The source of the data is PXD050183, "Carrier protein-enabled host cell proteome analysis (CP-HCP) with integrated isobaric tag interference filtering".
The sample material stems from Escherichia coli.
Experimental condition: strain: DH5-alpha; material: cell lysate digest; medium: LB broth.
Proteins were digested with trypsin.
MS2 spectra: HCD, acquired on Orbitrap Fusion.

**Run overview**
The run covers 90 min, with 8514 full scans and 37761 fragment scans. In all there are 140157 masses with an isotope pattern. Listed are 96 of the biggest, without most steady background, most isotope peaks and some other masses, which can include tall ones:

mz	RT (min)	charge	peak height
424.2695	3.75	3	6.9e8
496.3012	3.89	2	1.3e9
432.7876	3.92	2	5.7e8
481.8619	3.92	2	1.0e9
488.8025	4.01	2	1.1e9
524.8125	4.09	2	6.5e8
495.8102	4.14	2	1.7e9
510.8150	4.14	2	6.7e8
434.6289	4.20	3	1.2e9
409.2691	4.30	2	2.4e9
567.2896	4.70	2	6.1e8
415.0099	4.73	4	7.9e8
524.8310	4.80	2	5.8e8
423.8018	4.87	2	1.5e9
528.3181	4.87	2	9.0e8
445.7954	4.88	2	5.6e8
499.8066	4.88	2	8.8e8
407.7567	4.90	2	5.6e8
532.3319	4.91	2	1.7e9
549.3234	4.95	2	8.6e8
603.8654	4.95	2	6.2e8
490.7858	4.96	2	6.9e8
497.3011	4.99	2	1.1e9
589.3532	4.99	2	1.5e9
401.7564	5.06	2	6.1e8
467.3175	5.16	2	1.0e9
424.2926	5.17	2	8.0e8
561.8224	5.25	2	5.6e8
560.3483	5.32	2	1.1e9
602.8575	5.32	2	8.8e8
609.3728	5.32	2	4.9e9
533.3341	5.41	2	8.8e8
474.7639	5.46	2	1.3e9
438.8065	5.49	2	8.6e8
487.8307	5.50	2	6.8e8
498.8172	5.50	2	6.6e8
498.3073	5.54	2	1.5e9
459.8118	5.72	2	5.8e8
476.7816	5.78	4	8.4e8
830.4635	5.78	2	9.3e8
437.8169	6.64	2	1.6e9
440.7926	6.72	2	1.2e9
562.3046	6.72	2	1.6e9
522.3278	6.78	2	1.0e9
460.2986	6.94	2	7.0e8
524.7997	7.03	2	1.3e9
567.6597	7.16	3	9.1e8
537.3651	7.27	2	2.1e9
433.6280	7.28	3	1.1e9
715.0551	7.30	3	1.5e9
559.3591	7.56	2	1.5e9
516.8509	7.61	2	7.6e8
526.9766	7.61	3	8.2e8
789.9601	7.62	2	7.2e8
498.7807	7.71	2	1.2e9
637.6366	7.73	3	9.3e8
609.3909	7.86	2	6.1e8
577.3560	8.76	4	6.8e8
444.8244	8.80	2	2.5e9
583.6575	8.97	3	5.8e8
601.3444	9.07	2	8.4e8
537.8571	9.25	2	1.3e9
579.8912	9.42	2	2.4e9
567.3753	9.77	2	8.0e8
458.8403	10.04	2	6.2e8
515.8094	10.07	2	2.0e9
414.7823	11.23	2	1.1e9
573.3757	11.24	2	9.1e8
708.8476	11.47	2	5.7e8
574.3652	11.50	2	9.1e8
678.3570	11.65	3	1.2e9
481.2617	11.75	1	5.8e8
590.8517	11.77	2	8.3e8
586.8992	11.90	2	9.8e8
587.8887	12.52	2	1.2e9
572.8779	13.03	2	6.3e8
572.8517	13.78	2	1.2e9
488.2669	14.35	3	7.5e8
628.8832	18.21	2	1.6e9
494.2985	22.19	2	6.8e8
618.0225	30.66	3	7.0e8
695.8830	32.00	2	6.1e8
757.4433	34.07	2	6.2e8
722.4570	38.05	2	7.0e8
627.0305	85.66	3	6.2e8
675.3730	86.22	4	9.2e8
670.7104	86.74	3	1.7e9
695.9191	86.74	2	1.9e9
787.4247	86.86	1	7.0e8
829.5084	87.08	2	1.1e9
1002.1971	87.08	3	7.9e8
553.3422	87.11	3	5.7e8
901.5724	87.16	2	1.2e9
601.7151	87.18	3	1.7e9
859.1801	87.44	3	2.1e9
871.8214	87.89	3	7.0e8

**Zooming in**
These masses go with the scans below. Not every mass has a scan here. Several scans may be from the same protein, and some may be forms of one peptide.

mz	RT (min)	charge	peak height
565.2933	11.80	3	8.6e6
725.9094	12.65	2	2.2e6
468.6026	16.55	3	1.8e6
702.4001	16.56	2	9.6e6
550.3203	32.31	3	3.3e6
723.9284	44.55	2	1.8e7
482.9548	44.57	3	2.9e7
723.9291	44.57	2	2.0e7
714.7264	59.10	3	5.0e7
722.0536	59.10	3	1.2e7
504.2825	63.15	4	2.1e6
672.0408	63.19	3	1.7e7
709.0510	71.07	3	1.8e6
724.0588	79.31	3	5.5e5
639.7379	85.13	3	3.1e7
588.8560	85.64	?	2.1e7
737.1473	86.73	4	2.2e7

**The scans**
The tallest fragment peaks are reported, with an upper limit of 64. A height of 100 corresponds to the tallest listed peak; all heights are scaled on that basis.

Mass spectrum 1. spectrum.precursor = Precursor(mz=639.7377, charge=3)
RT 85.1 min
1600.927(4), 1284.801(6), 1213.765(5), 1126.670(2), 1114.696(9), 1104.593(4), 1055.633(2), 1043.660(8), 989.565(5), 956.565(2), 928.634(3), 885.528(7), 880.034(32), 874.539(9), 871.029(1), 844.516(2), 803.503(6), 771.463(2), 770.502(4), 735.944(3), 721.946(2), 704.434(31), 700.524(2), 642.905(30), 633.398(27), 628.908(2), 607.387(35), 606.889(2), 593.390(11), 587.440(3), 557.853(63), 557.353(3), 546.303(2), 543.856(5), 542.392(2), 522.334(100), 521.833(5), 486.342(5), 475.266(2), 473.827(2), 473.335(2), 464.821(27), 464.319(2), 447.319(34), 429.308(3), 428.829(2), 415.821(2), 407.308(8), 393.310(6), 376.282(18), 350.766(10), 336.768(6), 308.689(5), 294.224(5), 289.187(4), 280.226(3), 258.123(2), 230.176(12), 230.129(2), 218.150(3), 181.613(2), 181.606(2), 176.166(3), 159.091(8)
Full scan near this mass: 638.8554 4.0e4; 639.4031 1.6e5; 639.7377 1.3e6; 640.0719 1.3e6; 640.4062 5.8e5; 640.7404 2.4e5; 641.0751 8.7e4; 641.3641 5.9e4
Peaks accounted for: 159.091 immonium W, 230.129 internal AW-CO, 258.123 internal AW, 294.224 b1^2+, 308.689 y3-NH3^2+, 350.766 b2^2+, 376.282 y1, 407.308 b3^2+, 429.308 y2-H2O, 447.319 y2, 464.821 b4^2+, 522.334 b5^2+, 557.853 b6^2+, 587.440 b1, 607.387 b7^2+, 633.398 y3, 642.905 b8^2+, 700.524 b2, 704.434 y4, 735.944 b9^2+, 771.463 b10^2+, 803.503 y5, 874.539 y6, 928.634 b4, 989.565 y7, 1043.660 b5, 1104.593 y8, 1114.696 b6, 1213.765 b7, 1284.801 b8
ID: (+229.16)-K(+229.16)LIDDAVAWAK(+229.16), almost certain

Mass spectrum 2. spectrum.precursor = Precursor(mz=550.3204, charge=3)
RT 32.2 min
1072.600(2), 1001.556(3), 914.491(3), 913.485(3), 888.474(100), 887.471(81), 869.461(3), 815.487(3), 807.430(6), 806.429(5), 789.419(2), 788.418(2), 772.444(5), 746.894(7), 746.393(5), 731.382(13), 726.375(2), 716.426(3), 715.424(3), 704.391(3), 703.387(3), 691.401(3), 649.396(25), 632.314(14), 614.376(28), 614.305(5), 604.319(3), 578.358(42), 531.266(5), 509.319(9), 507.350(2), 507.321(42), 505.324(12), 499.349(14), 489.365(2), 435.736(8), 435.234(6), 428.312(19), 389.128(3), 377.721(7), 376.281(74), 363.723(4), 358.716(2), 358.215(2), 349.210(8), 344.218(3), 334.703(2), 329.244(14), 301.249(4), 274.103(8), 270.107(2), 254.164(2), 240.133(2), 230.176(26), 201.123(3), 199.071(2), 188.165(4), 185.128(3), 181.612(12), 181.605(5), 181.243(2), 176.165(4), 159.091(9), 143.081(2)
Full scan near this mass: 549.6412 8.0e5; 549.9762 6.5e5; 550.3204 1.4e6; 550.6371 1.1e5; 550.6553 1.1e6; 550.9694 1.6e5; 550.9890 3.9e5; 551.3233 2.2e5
Peaks accounted for: 143.081 internal AA, 254.164 y2^2+, 301.249 a1, 329.244 b1, 376.281 y1, 428.312 b2, 499.349 b3, 507.321 y2, 578.358 y3, 614.376 b4, 649.396 y4, 715.424 b5, 772.444 b6, 869.461 b7-H2O, 887.471 b7
ID: (+229.16)-VVADTGDIAAMK(+229.16), almost certain

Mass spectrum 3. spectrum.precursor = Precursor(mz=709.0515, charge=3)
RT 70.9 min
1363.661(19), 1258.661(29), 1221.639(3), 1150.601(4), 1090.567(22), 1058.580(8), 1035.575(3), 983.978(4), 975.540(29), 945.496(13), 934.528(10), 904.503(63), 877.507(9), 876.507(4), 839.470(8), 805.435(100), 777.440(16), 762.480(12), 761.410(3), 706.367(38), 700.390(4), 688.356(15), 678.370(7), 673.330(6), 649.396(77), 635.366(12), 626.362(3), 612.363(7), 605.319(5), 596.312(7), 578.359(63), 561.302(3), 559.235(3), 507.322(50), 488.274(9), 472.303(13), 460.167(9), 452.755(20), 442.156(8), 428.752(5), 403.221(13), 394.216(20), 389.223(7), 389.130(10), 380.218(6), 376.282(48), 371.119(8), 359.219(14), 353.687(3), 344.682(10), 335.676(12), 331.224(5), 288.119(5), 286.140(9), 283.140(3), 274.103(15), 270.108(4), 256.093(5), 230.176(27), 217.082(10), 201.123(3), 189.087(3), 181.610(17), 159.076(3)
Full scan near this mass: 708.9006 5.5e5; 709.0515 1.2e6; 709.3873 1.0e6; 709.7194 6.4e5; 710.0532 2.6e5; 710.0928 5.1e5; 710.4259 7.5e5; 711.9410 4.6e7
Relative to scan 2, this peptide measures about 476.19 Da heavier. The peaks in common include scan 2's y1, y2, y3 and y4. Shifted by that mass: that scan's b1 to 805.435 (b5 here), b2 to 904.503 (b6 here), b3 to 975.540 (b7 here), b4 to 1090.567 (b8 here), b7 to 1363.661 (b11 here).
Peaks accounted for: 159.076 internal TG, 189.087 internal DT-CO, 201.123 internal TV, 217.082 internal DT, 256.093 internal DTG-H2O, 270.108 internal ADT-H2O, 274.103 internal DTG, 286.140 internal VAD, 288.119 internal ADT, 376.282 y1, 389.130 internal DTGD, 507.322 y2, 578.359 y3, 605.319 b3, 649.396 y4, 678.370 a4, 688.356 b4-H2O, 706.367 b4, 762.480 y5, 777.440 a5, 805.435 b5, 876.507 a6, 877.507 y6, 904.503 b6, 934.528 y7, 975.540 b7, 1035.575 y8, 1090.567 b8, 1150.601 y9, 1221.639 y10, 1363.661 b11
ID: (+229.16)-Q(-17.03)YTTVVADTGDIAAMK(+229.16), more likely than not

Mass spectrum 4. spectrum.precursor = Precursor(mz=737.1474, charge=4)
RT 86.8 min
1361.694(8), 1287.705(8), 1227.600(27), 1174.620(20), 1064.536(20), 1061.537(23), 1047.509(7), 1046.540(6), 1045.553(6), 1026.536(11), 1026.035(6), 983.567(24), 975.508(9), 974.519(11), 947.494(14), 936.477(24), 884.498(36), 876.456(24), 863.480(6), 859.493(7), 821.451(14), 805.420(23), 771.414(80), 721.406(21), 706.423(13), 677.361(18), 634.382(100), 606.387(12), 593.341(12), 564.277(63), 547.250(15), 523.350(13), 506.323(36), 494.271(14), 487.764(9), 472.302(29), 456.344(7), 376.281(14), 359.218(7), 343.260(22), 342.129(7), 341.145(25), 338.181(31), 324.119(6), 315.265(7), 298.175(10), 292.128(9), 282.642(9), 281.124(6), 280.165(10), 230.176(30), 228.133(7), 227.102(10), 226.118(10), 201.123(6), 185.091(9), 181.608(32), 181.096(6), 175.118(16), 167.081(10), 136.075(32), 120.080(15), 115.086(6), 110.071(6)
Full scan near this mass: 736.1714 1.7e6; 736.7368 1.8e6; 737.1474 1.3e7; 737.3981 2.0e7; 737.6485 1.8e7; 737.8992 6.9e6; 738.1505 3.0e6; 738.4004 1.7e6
Peaks accounted for: 136.075 immonium Y, 167.081 internal PS-H2O, 175.118 y1, 185.091 internal PS, 201.123 internal SL, 226.118 internal QP, 227.102 internal PE, 228.133 internal LN, 280.165 internal PSL-H2O, 282.642 y4^2+, 292.128 internal YQ, 298.175 internal PSL, 338.181 y2, 341.145 internal PQD, 506.323 b2, 547.250 y4-NH3, 564.277 y4, 606.387 a3, 634.382 b3, 677.361 y5, 805.420 y6, 859.493 b5, 876.456 y7, 947.494 y8, 974.519 b6, 1045.553 b7, 1061.537 y9, 1174.620 y10, 1287.705 y11, 1361.694 b10
ID: (+229.16)-LYQPQDATTNPSLILNAAQIPEYR, almost certain

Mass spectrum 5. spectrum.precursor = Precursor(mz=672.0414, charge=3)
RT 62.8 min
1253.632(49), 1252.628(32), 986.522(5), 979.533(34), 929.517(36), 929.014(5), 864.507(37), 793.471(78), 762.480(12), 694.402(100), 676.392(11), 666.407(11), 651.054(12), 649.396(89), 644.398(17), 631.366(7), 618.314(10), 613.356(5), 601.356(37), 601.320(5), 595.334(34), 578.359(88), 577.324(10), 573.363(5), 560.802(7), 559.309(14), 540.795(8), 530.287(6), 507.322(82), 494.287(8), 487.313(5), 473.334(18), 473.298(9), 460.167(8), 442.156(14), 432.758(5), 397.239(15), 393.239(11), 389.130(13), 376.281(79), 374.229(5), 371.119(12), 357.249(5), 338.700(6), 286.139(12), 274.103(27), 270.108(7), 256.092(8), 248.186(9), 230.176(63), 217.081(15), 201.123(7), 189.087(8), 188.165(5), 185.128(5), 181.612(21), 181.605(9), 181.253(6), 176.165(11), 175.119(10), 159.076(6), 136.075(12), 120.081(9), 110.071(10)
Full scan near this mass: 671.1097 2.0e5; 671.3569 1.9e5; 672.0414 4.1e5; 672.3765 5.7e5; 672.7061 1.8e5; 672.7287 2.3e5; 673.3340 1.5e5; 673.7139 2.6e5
Compared with scan 2, the neutral mass is about 365.16 Da heavier. Recurring here: that scan's y1, y2, y3 and y4. Moved by the same mass: that scan's b1 to 694.402 (b4 here), b2 to 793.471 (b5 here), b3 to 864.507 (b6 here), b4 to 979.533 (b7 here), b7 to 1252.628 (b10 here).
Peaks accounted for: 136.075 immonium Y, 159.076 internal TG, 185.128 internal IA, 201.123 internal TV, 376.281 y1, 393.239 b1, 494.287 b2, 507.322 y2, 577.324 b3-H2O, 578.359 y3, 595.334 b3, 649.396 y4, 666.407 a4, 676.392 b4-H2O, 694.402 b4, 762.480 y5, 793.471 b5, 864.507 b6, 979.533 b7, 1252.628 b10, 1253.632 b10 13C
ID: (+229.16)-YTTVVADTGDIAAMK(+229.16), almost certain

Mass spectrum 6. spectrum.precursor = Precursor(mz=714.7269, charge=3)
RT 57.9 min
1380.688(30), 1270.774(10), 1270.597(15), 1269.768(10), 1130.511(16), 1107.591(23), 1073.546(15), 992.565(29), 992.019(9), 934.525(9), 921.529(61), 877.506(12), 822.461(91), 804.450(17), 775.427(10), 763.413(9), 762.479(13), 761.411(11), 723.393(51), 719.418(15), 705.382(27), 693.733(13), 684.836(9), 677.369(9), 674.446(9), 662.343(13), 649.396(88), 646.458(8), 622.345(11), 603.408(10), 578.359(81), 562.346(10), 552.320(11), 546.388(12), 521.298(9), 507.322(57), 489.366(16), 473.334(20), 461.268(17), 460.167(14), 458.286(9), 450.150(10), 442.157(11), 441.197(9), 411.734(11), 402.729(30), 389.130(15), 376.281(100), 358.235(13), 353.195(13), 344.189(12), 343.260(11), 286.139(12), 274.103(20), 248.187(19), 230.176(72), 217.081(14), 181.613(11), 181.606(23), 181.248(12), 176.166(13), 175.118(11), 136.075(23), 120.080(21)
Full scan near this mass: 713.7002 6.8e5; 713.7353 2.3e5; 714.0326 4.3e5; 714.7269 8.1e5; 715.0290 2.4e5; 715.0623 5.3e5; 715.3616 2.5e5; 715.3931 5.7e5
Compared with scan 5, the neutral mass is about 128.06 Da heavier. Recurring here: that scan's y1, y2, y3, y4 and y5. Shifted by that mass: scan 5's b1 to 521.298 (b2 here), b2 to 622.345 (b3 here), b3 to 723.393 (b4 here), b4 to 822.461 (b5 here), b5 to 921.529 (b6 here).
Peaks accounted for: 136.075 immonium Y, 217.081 internal DT, 274.103 internal DTG, 286.139 internal VAD, 358.235 b1, 376.281 y1, 507.322 y2, 521.298 b2, 578.359 y3, 622.345 b3, 649.396 y4, 705.382 b4-H2O, 723.393 b4, 762.479 y5, 804.450 b5-H2O, 822.461 b5, 877.506 y6, 921.529 b6, 934.525 y7, 992.565 b7, 1107.591 b8, 1380.688 b11
ID: (+229.16)-QYTTVVADTGDIAAMK(+229.16), almost certain

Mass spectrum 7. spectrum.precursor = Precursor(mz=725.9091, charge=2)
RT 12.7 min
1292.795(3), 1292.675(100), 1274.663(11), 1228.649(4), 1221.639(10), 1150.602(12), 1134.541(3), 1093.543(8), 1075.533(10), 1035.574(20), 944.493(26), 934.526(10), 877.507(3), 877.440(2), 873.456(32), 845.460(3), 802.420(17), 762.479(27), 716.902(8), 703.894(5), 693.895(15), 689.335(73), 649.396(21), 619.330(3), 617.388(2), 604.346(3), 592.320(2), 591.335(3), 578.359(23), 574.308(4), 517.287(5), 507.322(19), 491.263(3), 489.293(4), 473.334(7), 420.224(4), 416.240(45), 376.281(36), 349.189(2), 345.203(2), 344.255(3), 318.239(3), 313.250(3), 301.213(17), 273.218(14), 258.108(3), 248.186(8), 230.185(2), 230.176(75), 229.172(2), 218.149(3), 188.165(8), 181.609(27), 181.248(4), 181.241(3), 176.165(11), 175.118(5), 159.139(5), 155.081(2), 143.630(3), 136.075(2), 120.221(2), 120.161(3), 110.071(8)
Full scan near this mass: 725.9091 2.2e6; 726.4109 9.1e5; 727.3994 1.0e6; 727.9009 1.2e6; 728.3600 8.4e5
Relative to scan 2, the neutral mass is about 198.14 Da lighter. Shared peaks include that scan's y1, y2, y3 and y4. Moved by the same mass: that scan's b3 to 301.213 (b1 here), b4 to 416.240 (b2 here), b5 to 517.287 (b3 here), b6 to 574.308 (b4 here), b7 to 689.335 (b5 here).
Peaks accounted for: 273.218 a1, 301.213 b1, 376.281 y1, 416.240 b2, 489.293 a3, 507.322 y2, 517.287 b3, 574.308 b4, 578.359 y3, 649.396 y4, 689.335 b5, 716.902 p-H2O^2+, 762.479 y5, 802.420 b6, 845.460 a7, 873.456 b7, 877.507 y6, 934.526 y7, 944.493 b8, 1035.574 y8, 1075.533 b9, 1150.602 y9
ID: (+229.16)-ADTGDIAAMK(+229.16), almost certain

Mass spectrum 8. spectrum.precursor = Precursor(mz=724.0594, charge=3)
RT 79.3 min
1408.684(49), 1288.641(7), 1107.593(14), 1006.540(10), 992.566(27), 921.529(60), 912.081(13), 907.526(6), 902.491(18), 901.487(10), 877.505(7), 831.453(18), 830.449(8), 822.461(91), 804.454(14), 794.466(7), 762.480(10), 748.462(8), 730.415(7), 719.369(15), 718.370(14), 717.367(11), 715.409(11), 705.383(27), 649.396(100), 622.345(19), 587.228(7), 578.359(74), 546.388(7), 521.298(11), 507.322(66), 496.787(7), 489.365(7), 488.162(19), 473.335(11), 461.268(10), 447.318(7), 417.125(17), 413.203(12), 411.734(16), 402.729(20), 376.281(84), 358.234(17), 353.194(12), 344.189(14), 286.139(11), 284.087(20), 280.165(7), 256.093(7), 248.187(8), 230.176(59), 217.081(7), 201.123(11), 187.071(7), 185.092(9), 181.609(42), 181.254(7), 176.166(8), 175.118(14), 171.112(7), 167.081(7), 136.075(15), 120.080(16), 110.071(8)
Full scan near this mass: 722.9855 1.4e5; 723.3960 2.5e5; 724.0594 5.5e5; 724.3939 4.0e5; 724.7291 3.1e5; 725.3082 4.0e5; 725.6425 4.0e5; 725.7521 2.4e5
Relative to scan 6, this peptide measures about 28.00 Da heavier. Shared peaks include scan 6's b7, b8, y1, y2, y3, y4, y5 and y6. Shifted by that mass: scan 6's b11 to 1408.684.
Peaks accounted for: 136.075 immonium Y, 171.112 internal VA, 187.071 internal AD, 201.123 internal TV, 286.139 internal VAD, 358.234 b1, 376.281 y1, 507.322 y2, 521.298 b2, 578.359 y3, 622.345 b3, 649.396 y4, 705.383 b4-H2O, 718.370 p-NH3^3+, 762.480 y5, 794.466 a5, 804.454 b5-H2O, 822.461 b5, 877.505 y6, 921.529 b6, 992.566 b7, 1107.593 b8, 1408.684 b11
ID: (+229.16)-QYTTVVADT(+27.99)GDIAAMK(+229.16), highly likely

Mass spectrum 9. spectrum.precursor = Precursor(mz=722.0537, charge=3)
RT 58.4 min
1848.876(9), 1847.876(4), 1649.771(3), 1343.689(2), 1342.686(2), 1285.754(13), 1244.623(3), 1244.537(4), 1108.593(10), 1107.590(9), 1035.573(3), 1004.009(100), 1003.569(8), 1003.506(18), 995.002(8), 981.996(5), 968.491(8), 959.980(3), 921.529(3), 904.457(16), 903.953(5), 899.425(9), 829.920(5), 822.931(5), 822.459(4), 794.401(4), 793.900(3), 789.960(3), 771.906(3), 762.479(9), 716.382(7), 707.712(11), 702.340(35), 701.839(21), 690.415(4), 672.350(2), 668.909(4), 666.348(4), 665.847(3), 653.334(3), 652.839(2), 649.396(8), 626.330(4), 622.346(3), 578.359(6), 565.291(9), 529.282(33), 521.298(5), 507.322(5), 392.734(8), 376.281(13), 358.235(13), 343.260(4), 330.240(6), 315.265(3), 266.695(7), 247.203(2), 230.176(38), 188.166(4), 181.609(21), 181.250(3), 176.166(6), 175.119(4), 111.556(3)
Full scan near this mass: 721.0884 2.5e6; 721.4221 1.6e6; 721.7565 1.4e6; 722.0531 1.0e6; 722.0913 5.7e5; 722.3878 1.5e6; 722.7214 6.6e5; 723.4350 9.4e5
Relative to scan 6, this peptide measures about 21.98 Da heavier. The peaks in common include scan 6's b5, b6, b8, y1, y2, y3, y4 and y5.
Peaks accounted for: 330.240 a1, 358.235 b1, 376.281 y1, 507.322 y2, 521.298 b2, 529.282 y8^2+, 578.359 y3, 622.346 b3, 649.396 y4, 716.382 p-NH3^3+, 762.479 y5, 771.906 y13^2+, 822.459 b5, 903.953 y15^2+, 921.529 b6, 1107.590 b8, 1108.593 b8 13C, 1342.686 y11, 1343.689 y11 13C
ID: (+229.16)-QYTTVVADTGDIAAMK(+229.16) with a sodium ion in place of a proton (+21.982 Da); the site is not settled, highly likely

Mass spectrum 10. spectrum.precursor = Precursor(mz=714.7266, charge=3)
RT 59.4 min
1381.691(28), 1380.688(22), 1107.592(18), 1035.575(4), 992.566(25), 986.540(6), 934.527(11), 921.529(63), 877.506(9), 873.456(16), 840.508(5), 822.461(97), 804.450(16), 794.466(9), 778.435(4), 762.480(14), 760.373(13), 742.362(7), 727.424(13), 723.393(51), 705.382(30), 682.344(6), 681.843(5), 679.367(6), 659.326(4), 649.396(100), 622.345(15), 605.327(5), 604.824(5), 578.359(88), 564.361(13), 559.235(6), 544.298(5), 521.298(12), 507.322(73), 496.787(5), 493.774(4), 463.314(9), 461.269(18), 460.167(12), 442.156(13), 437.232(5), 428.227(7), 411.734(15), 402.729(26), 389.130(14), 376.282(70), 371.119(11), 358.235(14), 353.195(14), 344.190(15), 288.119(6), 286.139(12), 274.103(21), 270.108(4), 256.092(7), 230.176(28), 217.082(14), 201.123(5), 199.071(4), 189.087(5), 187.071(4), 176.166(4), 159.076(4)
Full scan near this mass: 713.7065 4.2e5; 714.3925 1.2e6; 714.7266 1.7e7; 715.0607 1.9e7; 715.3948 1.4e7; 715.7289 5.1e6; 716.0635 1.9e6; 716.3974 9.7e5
Same precursor as scan 6, but 2 min later. Shared peaks include that scan's b11, y1, y2, y3, y4, y5, y6 and y7.
Peaks accounted for: 159.076 internal TG, 187.071 internal AD, 189.087 internal DT-CO, 199.071 internal DT-H2O, 201.123 internal TV, 217.082 internal DT, 256.092 internal DTG-H2O, 270.108 internal ADT-H2O, 274.103 internal DTG, 286.139 internal VAD, 288.119 internal ADT, 358.235 b1, 376.282 y1, 389.130 internal DTGD, 507.322 y2, 521.298 b2, 578.359 y3, 605.327 b3-NH3, 622.345 b3, 649.396 y4, 705.382 b4-H2O, 723.393 b4, 762.480 y5, 794.466 a5, 804.450 b5-H2O, 822.461 b5, 877.506 y6, 921.529 b6, 934.527 y7, 992.566 b7, 1035.575 y8, 1107.592 b8, 1380.688 b11, 1381.691 b11 13C
ID: (+229.16)-QYTTVVADTGDIAAMK(+229.16), almost certain

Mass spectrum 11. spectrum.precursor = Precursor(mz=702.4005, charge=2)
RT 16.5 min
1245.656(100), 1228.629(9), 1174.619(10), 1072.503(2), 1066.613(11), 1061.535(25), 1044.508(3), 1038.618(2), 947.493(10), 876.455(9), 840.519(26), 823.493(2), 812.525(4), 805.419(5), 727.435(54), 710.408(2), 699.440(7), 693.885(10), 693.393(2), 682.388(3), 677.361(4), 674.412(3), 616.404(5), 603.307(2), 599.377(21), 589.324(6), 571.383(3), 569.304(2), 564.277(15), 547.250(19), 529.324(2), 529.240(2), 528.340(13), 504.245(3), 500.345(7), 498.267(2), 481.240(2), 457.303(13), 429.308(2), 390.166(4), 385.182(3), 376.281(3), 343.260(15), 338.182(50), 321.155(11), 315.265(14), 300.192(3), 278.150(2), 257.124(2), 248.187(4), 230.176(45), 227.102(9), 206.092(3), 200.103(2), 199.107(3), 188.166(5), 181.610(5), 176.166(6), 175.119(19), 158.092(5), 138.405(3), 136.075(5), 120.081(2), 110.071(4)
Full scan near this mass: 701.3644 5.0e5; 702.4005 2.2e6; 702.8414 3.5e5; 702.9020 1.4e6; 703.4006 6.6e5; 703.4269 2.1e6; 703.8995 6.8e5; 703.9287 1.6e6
Relative to scan 4, this peptide measures about 1541.77 Da lighter. The peaks in common include that scan's y1, y2, y4, y5, y6, y7, y8 and y9.
Peaks accounted for: 136.075 immonium Y, 158.092 y1-NH3, 175.119 y1, 199.107 internal PE-CO, 200.103 internal AQ, 227.102 internal PE, 257.124 internal NAA, 321.155 y2-NH3, 338.182 y2, 385.182 internal NAAQ, 390.166 internal PEY, 547.250 y4-NH3, 564.277 y4, 677.361 y5, 693.393 p-H2O^2+, 693.885 p-NH3^2+, 710.408 b5-NH3, 727.435 b5, 805.419 y6, 823.493 b6-NH3, 840.519 b6, 876.455 y7, 947.493 y8, 1038.618 a8, 1044.508 y9-NH3, 1061.535 y9, 1066.613 b8
ID: (+229.16)-LNAAQIPEYR, almost certain

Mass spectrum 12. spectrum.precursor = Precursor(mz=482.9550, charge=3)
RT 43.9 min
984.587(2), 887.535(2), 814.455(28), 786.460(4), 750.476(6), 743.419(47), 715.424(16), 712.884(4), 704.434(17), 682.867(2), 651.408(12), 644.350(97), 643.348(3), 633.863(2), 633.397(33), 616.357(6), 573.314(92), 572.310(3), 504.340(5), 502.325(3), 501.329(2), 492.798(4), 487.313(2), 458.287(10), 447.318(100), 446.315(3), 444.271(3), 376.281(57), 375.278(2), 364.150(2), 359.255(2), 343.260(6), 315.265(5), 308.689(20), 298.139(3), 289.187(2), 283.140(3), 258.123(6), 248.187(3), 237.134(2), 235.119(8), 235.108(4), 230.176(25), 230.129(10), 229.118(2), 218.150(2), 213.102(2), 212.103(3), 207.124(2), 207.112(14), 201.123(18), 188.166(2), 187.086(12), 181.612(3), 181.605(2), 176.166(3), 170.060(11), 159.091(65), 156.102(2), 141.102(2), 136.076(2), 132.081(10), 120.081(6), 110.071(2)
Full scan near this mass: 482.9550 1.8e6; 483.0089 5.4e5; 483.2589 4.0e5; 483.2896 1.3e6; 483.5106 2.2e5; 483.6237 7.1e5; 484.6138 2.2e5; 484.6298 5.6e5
Relative to scan 1, this peptide measures about 470.35 Da lighter. Shared peaks include that scan's y1, y2, y3 and y4. Shifted by that mass: that scan's b4 to 458.287 (b2 here), b5 to 573.314 (b3 here), b6 to 644.350 (b4 here), b7 to 743.419 (b5 here), b8 to 814.455 (b6 here).
Peaks accounted for: 159.091 immonium W, 230.129 internal AW-CO, 258.123 internal AW, 308.689 y3-NH3^2+, 315.265 a1, 343.260 b1, 359.255 y1-NH3, 376.281 y1, 447.318 y2, 458.287 b2, 573.314 b3, 616.357 a4, 633.397 y3, 644.350 b4, 704.434 y4, 715.424 a5, 743.419 b5, 786.460 a6, 814.455 b6
ID: (+229.16)-IDDAVAWAK(+229.16), almost certain

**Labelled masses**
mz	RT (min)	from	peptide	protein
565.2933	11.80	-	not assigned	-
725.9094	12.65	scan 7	(+229.16)-ADTGDIAAMK(+229.16)	talB
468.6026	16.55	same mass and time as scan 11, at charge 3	(+229.16)-LNAAQIPEYR	talB
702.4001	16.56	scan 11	(+229.16)-LNAAQIPEYR	talB
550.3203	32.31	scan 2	(+229.16)-VVADTGDIAAMK(+229.16)	talB
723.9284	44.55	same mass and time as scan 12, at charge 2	(+229.16)-IDDAVAWAK(+229.16)	talB
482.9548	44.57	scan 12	(+229.16)-IDDAVAWAK(+229.16)	talB
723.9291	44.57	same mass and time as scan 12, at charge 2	(+229.16)-IDDAVAWAK(+229.16)	talB
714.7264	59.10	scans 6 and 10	(+229.16)-QYTTVVADTGDIAAMK(+229.16)	talB
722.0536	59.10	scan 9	(+229.16)-QYTTVVADTGDIAAMK(+229.16) + a sodium ion in place of a proton (+21.982 Da) (site open)	talB
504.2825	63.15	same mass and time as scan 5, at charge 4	(+229.16)-YTTVVADTGDIAAMK(+229.16)	talB
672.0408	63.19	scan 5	(+229.16)-YTTVVADTGDIAAMK(+229.16)	talB
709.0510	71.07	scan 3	(+229.16)-Q(-17.03)YTTVVADTGDIAAMK(+229.16) (uncertain)	talB, if the peptide is right
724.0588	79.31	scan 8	(+229.16)-QYTTVVADT(+27.99)GDIAAMK(+229.16)	talB
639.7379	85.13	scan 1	(+229.16)-K(+229.16)LIDDAVAWAK(+229.16)	talB
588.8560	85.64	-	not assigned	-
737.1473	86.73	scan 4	(+229.16)-LYQPQDATTNPSLILNAAQIPEYR	talB

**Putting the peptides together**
- Scans 1, 2, 4, 5, 6, 7, 8, 9, 10, 11 and 12: 8 peptides of Transaldolase B (talB, P0A871). These scans cover residues 10-60 of its 317 residues. Scan 3 may belong here too.